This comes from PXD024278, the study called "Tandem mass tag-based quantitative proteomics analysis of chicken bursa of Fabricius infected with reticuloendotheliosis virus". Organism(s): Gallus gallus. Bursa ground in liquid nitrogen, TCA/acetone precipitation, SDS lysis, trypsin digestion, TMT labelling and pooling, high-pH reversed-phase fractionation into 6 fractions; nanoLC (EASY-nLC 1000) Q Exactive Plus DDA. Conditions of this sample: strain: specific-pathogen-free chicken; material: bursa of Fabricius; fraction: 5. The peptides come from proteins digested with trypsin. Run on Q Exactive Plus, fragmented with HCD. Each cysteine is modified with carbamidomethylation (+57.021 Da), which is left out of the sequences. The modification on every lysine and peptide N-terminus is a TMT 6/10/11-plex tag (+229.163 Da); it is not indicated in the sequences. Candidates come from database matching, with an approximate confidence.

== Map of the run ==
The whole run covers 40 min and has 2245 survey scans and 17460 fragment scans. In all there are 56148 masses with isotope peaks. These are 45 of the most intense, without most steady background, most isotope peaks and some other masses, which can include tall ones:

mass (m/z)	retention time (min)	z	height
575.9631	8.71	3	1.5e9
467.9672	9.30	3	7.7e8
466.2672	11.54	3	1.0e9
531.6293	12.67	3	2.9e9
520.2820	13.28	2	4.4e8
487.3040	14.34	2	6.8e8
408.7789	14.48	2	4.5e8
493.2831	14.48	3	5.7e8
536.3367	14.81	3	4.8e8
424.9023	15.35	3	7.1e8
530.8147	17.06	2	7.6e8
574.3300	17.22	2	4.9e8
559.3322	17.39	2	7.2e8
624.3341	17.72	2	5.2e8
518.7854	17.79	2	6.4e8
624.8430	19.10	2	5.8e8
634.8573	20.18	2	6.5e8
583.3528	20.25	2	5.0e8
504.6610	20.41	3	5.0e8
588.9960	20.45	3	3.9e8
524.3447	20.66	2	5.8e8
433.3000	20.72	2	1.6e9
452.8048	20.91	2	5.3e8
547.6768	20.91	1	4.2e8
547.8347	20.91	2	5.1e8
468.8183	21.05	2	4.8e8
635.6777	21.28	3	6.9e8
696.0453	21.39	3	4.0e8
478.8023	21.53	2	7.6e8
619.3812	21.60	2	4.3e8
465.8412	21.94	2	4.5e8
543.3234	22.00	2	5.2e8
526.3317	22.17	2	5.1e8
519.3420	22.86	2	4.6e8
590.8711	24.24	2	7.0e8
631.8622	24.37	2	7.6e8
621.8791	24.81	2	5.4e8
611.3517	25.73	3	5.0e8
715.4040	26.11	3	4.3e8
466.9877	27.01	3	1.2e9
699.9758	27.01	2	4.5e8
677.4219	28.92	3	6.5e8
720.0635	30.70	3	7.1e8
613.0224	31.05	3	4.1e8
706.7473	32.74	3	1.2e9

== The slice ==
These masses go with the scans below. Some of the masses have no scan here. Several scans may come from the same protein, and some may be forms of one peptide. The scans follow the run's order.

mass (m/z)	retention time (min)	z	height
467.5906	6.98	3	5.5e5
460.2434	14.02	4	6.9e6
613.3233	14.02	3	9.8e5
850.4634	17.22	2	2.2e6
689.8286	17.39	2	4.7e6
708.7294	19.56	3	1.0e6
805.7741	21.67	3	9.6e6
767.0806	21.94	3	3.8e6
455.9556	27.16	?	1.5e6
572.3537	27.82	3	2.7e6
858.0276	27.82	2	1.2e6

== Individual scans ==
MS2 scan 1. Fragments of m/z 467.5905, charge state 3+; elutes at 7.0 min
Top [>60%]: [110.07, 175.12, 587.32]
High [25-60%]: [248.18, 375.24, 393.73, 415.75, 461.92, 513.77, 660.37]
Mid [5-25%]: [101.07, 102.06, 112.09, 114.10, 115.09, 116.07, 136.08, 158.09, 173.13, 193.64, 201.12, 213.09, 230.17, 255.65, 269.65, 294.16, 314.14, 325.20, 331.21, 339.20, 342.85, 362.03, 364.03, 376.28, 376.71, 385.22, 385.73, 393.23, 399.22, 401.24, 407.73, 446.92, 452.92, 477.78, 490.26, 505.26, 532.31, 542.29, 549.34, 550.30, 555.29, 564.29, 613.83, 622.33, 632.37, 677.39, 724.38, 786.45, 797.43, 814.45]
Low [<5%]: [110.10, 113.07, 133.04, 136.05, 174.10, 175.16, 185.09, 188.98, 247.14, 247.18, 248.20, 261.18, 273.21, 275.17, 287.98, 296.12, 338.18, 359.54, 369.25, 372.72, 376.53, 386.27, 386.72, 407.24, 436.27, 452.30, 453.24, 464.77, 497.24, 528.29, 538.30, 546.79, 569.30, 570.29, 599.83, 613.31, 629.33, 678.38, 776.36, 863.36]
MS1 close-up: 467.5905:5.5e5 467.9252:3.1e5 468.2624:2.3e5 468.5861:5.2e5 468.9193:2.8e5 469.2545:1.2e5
Marked peaks:
y1 +R	175.12
y3 +TV	375.24
y4 +D	490.26
y5 +P	587.32
y5 2+	294.16
y6 +H	724.38
b1 +R	386.27
b1 2+	193.64
b2 +Y	549.34
b2 2+	275.17
b3 +Q	677.39
b3 2+	339.20
b4 +H	814.45
b4 2+	407.73
b6 2+ +PD	513.77
b7 2+ +T	564.29
b8 2+ +V	613.83
y1-NH3	158.09
y5-H2O	569.30
y5-NH3	570.29
b2-NH3	532.31
b3-NH3	660.37
b4-NH3	797.43
b4-NH3 2+	399.22
b6-NH3 2+	505.26
b7-H2O 2+	555.29
parent-NH3 3+	461.92
TV-CO internal	173.13
PD-CO internal	185.09
TV internal	201.12
PD internal	213.09
PDT-H2O internal	296.12
PDT internal	314.14
Imm-Q	101.07
Imm-H	110.07
Imm-R-NH3	112.09
Imm-Y	136.08
tag ion	230.17
Best candidate: RYQHPDTVR - secure, 99%
From: Band 3 anion transport protein (SLC4A1, P15575)

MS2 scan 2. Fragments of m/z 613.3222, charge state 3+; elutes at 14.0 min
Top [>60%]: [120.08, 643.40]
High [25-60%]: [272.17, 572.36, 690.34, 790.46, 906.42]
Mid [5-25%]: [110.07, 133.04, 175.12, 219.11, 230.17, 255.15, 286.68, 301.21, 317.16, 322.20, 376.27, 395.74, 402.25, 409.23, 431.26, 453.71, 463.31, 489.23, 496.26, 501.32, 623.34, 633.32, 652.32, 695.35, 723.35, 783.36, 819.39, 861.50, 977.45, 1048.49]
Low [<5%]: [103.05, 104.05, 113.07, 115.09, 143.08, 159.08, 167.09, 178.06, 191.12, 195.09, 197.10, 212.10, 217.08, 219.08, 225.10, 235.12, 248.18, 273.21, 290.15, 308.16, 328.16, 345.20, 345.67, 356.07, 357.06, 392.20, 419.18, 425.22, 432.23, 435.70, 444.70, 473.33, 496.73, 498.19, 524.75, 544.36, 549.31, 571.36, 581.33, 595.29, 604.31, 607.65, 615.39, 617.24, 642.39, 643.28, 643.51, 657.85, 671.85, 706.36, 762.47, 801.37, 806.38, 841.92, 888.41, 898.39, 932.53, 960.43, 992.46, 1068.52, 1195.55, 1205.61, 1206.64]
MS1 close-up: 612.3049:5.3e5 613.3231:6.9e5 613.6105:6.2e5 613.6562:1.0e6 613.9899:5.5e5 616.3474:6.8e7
Marked peaks:
y1 +R	175.12
y2 +P	272.17
y3 +H	409.23
y4 +S	496.26
y5 +H	633.32
y5 2+	317.16
y6 +G	690.34
y6 2+	345.67
y7 +E	819.39
y8 +S	906.42
y8 2+	453.71
y9 +A	977.45
y9 2+	489.23
y10 +A	1048.49
y10 2+	524.75
y11 +F	1195.55
b1 +A	301.21
b2 +T	402.25
b3 +V	501.32
b4 +A	572.36
b5 +A	643.40
b6 +F	790.46
b7 +A	861.50
b8 +A	932.53
b12 2+	671.85
y2-NH3	255.15
y3-NH3	392.20
y5-H2O 2+	308.16
y7-H2O	801.37
y8-H2O	888.41
y8-H2O 2+	444.70
y9-NH3	960.43
b13-H2O 2+	706.36
a1	273.21
a3	473.33
a4	544.36
a6	762.47
parent-NH3 3+	607.65
AA-CO internal	115.09
AA internal	143.08
AS internal	159.08
GH-CO internal	167.09
AF-CO internal	191.12
GH internal	195.09
HS-CO internal	197.10
SE internal	217.08
AF internal	219.11
HS internal	225.10
HP internal	235.12
AAF internal	290.15
GHSH internal	419.18
Imm-H	110.07
Imm-F	120.08
tag ion	230.17
Best candidate: ATVAAFAASEGHSHPR - secure, 99%
From: Protein lin-7 homolog C (LIN7C, Q5F425)
Likely also present: DSYGAM[Oxidation]ADCCSK (3+), giving y1 376.27, b2 432.23, y2 463.31, b3 595.29, y3 623.34, b4 652.32, b5 723.35, y4 783.36, y5 898.39

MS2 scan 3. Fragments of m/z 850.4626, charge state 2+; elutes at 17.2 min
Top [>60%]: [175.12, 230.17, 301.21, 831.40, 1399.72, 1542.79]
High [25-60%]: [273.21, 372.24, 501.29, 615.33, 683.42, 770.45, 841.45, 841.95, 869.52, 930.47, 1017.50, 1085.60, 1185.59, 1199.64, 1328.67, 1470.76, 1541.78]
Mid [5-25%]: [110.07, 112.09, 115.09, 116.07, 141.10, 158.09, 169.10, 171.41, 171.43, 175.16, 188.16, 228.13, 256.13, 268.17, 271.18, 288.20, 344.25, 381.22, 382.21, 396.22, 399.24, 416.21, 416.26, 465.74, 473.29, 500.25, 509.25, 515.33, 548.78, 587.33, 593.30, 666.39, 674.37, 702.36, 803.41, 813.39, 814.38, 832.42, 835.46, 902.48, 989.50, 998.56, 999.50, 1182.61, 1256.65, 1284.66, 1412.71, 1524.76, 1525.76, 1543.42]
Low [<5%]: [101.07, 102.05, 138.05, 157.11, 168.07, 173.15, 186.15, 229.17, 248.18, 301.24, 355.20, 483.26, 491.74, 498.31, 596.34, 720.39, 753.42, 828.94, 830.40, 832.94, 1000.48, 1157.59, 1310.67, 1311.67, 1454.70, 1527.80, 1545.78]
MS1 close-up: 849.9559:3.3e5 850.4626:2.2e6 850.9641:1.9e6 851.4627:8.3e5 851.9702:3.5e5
Marked peaks:
y1 +R	175.12
y2 +L	288.20
y3 +Q	416.26
y4 +V	515.33
y6 +PA	683.42
y7 +S	770.45
y8 +V	869.52
y9 +E	998.56
y10 +S	1085.60
y11 +N	1199.64
y12 +E	1328.67
y13 +A	1399.72
b1 +A	301.21
b2 +A	372.24
b3 +E	501.29
b4 +N	615.33
b5 +S	702.36
b6 +E	831.40
b7 +V	930.47
b8 +S	1017.50
b10 +PA	1185.59
b11 +V	1284.66
b12 +Q	1412.71
y1-H2O	157.11
y1-NH3	158.09
y2-NH3	271.18
y3-NH3	399.24
y6-NH3	666.39
y7-NH3	753.42
y11-NH3	1182.61
y12-H2O	1310.67
b6-H2O	813.39
b6-NH3	814.38
b8-H2O	999.50
b8-NH3	1000.48
a1	273.21
a2	344.25
a3	473.29
a4	587.33
a5	674.37
a6	803.41
a7	902.48
a8	989.50
parent-H2O 2+	841.45
parent-NH3 2+	841.95
PA-CO internal	141.10
PA internal	169.10
VQ internal	228.13
SPA internal	256.13
PAV internal	268.17
VSPA internal	355.20
PAVQ internal	396.22
Imm-Q	101.07
Imm-E	102.05
Imm-R-NH3	112.09
tag ion	230.17
y12-H2O iso1	1311.67
Best candidate: AAENSEVSPAVQLR - secure, 99%
From: DNA helicase (V9GW36)

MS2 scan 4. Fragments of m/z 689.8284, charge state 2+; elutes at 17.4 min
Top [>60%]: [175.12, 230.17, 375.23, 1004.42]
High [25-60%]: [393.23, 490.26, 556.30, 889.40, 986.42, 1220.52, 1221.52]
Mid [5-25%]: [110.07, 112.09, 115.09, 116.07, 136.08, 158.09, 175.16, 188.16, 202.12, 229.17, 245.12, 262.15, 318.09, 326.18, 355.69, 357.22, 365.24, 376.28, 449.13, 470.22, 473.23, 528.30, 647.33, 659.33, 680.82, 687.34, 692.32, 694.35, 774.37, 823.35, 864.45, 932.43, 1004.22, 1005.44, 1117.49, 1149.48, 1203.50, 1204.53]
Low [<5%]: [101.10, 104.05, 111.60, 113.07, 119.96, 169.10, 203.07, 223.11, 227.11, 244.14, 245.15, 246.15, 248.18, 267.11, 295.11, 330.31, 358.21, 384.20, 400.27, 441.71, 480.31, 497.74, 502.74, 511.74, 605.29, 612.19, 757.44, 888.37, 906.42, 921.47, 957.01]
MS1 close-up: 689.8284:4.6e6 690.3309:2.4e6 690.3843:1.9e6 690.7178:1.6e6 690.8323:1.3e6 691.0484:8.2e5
Marked peaks:
y1 +R	175.12
y2 +S	262.15
y3 +I	375.23
y4 +D	490.26
y5 +D	605.29
y6 +S	692.32
y7 +M	823.35
y8 +Y	986.42
b1 +Y	393.23
b2 +Y	556.30
b3 +M	687.34
b4 +S	774.37
b5 +D	889.40
b6 +D	1004.42
b7 +I	1117.49
b8 +S	1204.53
y1-NH3	158.09
y2-H2O	244.14
y2-NH3	245.12
y3-H2O	357.22
y3-NH3	358.21
y4-NH3	473.23
a1	365.24
a2	528.30
a3	659.33
parent-H2O 2+	680.82
SD internal	203.07
YM-CO internal	267.11
YM internal	295.11
SDD internal	318.09
MSDD internal	449.13
Imm-M	104.05
Imm-R-NH3	112.09
Imm-Y	136.08
tag ion	230.17
Best candidate: YYMSDDISR - secure, 99%
From: DNA helicase (V9GW36)

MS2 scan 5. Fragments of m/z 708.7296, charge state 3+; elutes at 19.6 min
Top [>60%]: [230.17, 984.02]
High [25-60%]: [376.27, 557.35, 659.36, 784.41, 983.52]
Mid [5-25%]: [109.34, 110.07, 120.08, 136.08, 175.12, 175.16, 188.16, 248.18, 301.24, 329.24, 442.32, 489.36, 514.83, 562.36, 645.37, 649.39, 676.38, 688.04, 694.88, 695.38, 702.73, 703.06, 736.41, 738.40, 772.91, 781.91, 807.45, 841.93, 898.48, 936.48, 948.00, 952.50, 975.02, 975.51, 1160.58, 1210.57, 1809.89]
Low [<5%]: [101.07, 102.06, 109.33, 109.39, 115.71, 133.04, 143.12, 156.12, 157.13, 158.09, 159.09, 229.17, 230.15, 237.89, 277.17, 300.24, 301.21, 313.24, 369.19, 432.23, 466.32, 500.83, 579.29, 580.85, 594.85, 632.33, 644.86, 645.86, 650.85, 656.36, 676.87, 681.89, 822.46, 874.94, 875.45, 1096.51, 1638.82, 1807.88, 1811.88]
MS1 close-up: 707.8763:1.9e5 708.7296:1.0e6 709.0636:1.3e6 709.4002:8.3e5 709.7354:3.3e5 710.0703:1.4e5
Marked peaks:
y1 +K	376.27
y2 +W	562.36
y3 +S	649.39
y4 +S	736.41
y5 +A	807.45
y6 +E	936.48
y7 +C	1096.51
y8 +N	1210.57
y9 2+ +K	784.41
y10 2+ +D	841.93
y11 2+ +I	898.48
b1 +V	329.24
b2 +I	442.32
b3 +D	557.35
b5 2+ +KN	514.83
b6 2+ +C	594.85
b7 2+ +E	659.36
b8 2+ +A	694.88
b9 2+ +S	738.40
b10 2+ +S	781.91
b11 2+ +W	874.94
b7-NH3 2+	650.85
b10-H2O 2+	772.91
a1	301.24
parent-H2O 3+	702.73
parent-NH3 3+	703.06
KNC internal	632.33
Imm-E	102.06
Imm-C(cam)	133.04
Imm-W	159.09
tag ion	230.17
b8 2+ iso1	695.38
b11 2+ iso1	875.45
Best candidate: VIDKNCEASSWK - secure, 99%
From: Transcription termination factor 2 (TTF2, A0A8V0XP21)

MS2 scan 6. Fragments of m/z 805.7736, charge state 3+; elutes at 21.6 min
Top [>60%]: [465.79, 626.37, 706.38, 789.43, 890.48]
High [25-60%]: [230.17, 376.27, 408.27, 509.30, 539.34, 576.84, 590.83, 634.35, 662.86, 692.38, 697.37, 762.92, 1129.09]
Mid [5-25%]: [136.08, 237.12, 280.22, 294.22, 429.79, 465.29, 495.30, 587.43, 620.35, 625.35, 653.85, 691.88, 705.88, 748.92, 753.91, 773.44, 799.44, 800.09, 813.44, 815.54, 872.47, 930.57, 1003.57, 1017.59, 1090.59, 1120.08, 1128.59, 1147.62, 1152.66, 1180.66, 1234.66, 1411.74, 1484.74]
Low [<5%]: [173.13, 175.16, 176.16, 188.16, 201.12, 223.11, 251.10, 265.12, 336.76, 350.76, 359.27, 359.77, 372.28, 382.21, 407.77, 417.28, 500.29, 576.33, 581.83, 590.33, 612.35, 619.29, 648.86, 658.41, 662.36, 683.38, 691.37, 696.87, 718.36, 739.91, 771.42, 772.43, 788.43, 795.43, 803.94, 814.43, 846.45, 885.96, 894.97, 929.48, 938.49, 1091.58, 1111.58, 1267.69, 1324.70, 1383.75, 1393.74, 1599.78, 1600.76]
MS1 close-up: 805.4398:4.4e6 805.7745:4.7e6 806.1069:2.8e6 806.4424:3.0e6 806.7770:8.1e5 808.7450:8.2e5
Marked peaks:
y1 +K	376.27
y2 +Y	539.34
y3 +S	626.37
y4 +Y	789.43
y5 +T	890.48
y6 +L	1003.57
y7 +S	1090.59
y8 +G	1147.62
y9 +S	1234.66
y11 +SY	1484.74
y12 +D	1599.78
b1 +K	587.43
b1 2+	294.22
b2 2+ +L	350.76
b3 +D	815.54
b3 2+	408.27
b4 +D	930.57
b4 2+	465.79
b5 +S	1017.59
b5 2+	509.30
b6 +Y	1180.66
b6 2+	590.83
b7 +S	1267.69
b7 2+	634.35
b8 +G	1324.70
b8 2+	662.86
b9 +S	1411.74
b9 2+	706.38
b10 2+ +L	762.92
b11 2+ +T	813.44
b12 2+ +Y	894.97
b13 2+ +S	938.49
y4-H2O	771.42
y5-H2O	872.47
b5-H2O 2+	500.29
b6-H2O 2+	581.83
b7-H2O 2+	625.35
b8-H2O 2+	653.85
b9-H2O	1393.74
b9-H2O 2+	697.37
b10-H2O 2+	753.91
b12-H2O 2+	885.96
b13-H2O 2+	929.48
a6	1152.66
a9	1383.75
parent-H2O 3+	799.44
SL-CO internal	173.13
SL internal	201.12
SY-CO internal	223.11
TY-CO internal	237.12
SY internal	251.10
TY internal	265.12
Imm-Y	136.08
tag ion	230.17
Best candidate: KLDDSYSGSLTYSYK with an M+1 precursor - secure, 99%
From: DNA helicase (V9GW36)

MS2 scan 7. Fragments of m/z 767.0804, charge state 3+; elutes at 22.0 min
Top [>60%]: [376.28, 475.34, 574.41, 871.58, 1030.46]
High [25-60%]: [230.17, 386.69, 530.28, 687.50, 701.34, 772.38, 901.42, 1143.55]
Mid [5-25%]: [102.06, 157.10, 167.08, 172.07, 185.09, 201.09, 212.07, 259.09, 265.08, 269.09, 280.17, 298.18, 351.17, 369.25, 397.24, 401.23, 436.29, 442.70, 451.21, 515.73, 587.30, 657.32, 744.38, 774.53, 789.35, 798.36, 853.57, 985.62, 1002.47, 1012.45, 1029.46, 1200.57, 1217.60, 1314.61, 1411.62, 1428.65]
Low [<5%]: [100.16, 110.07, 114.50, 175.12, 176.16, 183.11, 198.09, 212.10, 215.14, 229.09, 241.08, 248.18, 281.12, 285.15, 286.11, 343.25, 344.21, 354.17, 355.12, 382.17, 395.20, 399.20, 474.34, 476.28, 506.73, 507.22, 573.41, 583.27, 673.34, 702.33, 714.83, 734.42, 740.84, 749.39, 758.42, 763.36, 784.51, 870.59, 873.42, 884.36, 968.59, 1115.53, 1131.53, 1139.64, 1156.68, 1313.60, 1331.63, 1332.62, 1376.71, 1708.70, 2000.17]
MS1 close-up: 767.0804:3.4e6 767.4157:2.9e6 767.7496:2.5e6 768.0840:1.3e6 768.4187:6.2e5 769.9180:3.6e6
Marked peaks:
y1 +K	376.28
y2 +V	475.34
y3 +V	574.41
y4 +L	687.50
y5 +S	774.53
y6 +P	871.58
y6 2+	436.29
y7 +N	985.62
y9 +GN	1156.68
b2 +GG	344.21
b3 +G	401.23
b4 +E	530.28
b5 +G	587.30
b6 +N	701.34
b7 +A	772.38
b8 +E	901.42
b9 +E	1030.46
b10 +L	1143.55
b11 +G	1200.57
b12 +N	1314.61
b13 +N	1428.65
y6-H2O	853.57
b9-H2O	1012.45
b13-NH3	1411.62
a6	673.34
a7	744.38
a8	873.42
a9	1002.47
PS-CO internal	157.10
PS-H2O internal	167.08
GN internal	172.07
PS internal	185.09
AE internal	201.09
NP internal	212.10
NN internal	229.09
EE-H2O internal	241.08
EE internal	259.09
PSL-H2O internal	280.17
LGN internal	285.15
GNN internal	286.11
PSL internal	298.18
PSLV internal	397.24
LGNN internal	399.20
Imm-E	102.06
tag ion	230.17
Best candidate: GGGEGNAEELGNNPSLVVK - secure, 99%
From: DNA helicase (V9GW36)

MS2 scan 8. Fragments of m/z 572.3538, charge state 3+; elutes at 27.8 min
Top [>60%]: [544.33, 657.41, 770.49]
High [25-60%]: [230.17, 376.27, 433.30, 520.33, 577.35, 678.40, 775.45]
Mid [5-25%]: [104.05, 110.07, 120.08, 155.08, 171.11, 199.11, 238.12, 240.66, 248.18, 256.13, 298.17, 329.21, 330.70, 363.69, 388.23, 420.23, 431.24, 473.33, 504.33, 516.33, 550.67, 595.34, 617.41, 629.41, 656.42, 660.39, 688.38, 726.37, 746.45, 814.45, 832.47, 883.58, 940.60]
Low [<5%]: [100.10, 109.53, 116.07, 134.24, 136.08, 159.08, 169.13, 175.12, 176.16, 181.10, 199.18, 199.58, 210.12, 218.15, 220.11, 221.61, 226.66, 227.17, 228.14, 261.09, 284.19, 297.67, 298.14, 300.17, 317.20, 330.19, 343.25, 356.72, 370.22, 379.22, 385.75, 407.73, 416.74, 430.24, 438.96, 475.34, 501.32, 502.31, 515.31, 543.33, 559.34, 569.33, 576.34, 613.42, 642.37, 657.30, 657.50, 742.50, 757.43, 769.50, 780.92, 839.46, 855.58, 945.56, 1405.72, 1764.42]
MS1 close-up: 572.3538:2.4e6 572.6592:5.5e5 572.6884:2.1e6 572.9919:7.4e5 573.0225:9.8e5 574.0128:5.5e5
Marked peaks:
y1 +K	376.27
y2 +G	433.30
y3 +S	520.33
y4 +G	577.35
y5 +T	678.40
y6 +P	775.45
y6 2+	388.23
y7 +G	832.47
y7 2+	416.74
y8 +L	945.56
b1 +S	317.20
b2 +N	431.24
b3 +I	544.33
b4 +L	657.41
b5 +L	770.49
b6 +L	883.58
b7 +G	940.60
y3-H2O	502.31
y4-H2O	559.34
y5-H2O	660.39
y5-H2O 2+	330.70
y6-H2O	757.43
y6-H2O 2+	379.22
y7-H2O	814.45
y7-H2O 2+	407.73
a3	516.33
a5	742.50
a6	855.58
GP internal	155.08
TG internal	159.08
LG internal	171.11
PT-H2O internal	181.10
PT internal	199.11
IL-CO internal	199.18
IL internal	227.17
NI internal	228.14
GPT-H2O internal	238.12
GPT internal	256.13
LLG internal	284.19
tag ion	230.17
Best candidate: SNILLLGPTGSGK - secure, 99%
From: ATP-dependent clpX-like chaperone, mitochondrial (RCJMB04_4h24, Q5ZLX7)

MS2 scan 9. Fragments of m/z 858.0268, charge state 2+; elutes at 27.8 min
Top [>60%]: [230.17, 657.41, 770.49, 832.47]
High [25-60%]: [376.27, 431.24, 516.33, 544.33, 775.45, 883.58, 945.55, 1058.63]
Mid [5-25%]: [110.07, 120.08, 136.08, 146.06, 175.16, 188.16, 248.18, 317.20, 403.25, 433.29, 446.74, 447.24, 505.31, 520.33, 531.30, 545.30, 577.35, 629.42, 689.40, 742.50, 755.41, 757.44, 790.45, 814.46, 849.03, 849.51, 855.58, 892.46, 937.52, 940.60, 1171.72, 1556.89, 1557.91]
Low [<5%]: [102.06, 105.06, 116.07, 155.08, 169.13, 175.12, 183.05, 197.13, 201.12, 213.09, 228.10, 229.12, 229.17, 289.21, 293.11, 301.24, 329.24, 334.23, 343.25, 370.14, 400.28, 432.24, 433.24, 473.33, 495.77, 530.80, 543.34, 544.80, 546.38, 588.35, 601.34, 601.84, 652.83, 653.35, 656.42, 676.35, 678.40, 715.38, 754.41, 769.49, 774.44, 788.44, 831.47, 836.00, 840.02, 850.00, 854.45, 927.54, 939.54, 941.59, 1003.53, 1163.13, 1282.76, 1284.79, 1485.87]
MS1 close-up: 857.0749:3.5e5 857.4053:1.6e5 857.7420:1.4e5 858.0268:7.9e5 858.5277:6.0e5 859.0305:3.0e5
Same neutral mass as scan 8, at another charge and at about the same time. Recurring here: scan 8's y1, y2, y3, y4, y5, y6, y7 and y8.
Marked peaks:
y1 +K	376.27
y2 +G	433.29
y3 +S	520.33
y4 +G	577.35
y5 +T	678.40
y6 +P	775.45
y7 +G	832.47
y8 +L	945.55
y9 +L	1058.63
y10 +L	1171.72
y11 +I	1284.79
b1 +S	317.20
b2 +N	431.24
b3 +I	544.33
b4 +L	657.41
b5 +L	770.49
b6 +L	883.58
b7 +G	940.60
b11	1282.76
y6-H2O	757.44
y7-H2O	814.46
y8-H2O	927.54
a1	289.21
a2	403.25
a3	516.33
a4	629.42
a5	742.50
a6	855.58
parent-NH3 2+	849.51
GP internal	155.08
tag ion	230.17
Best candidate: SNILLLGPTGSGK - secure, 99%
From: ATP-dependent clpX-like chaperone, mitochondrial (RCJMB04_4h24, Q5ZLX7)

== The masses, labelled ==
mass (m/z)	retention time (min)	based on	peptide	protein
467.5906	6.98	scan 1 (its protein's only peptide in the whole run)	RYQHPDTVR	SLC4A1 (rests on one peptide)
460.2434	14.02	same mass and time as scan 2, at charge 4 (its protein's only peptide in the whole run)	ATVAAFAASEGHSHPR	LIN7C (rests on one peptide)
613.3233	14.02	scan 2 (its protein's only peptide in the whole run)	ATVAAFAASEGHSHPR	LIN7C (rests on one peptide)
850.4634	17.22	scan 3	AAENSEVSPAVQLR	DNA helicase (V9GW36)
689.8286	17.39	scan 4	YYMSDDISR	DNA helicase (V9GW36)
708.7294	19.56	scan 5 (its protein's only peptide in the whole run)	VIDKNCEASSWK	TTF2 (rests on one peptide)
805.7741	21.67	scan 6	KLDDSYSGSLTYSYK with an M+1 precursor	DNA helicase (V9GW36)
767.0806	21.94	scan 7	GGGEGNAEELGNNPSLVVK	DNA helicase (V9GW36)
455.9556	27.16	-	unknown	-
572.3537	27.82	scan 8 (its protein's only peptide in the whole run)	SNILLLGPTGSGK	ATP-dependent clpX-like chaperone, mitochondrial (Q5ZLX7) (rests on one peptide)
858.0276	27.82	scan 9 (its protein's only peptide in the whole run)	SNILLLGPTGSGK	ATP-dependent clpX-like chaperone, mitochondrial (Q5ZLX7) (rests on one peptide)

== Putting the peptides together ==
- Scans 3, 4, 6 and 7: 4 peptides of DNA helicase (V9GW36). These scans cover residues 204-212, 330-344, 377-390 and 1893-1911 of its 2420 residues.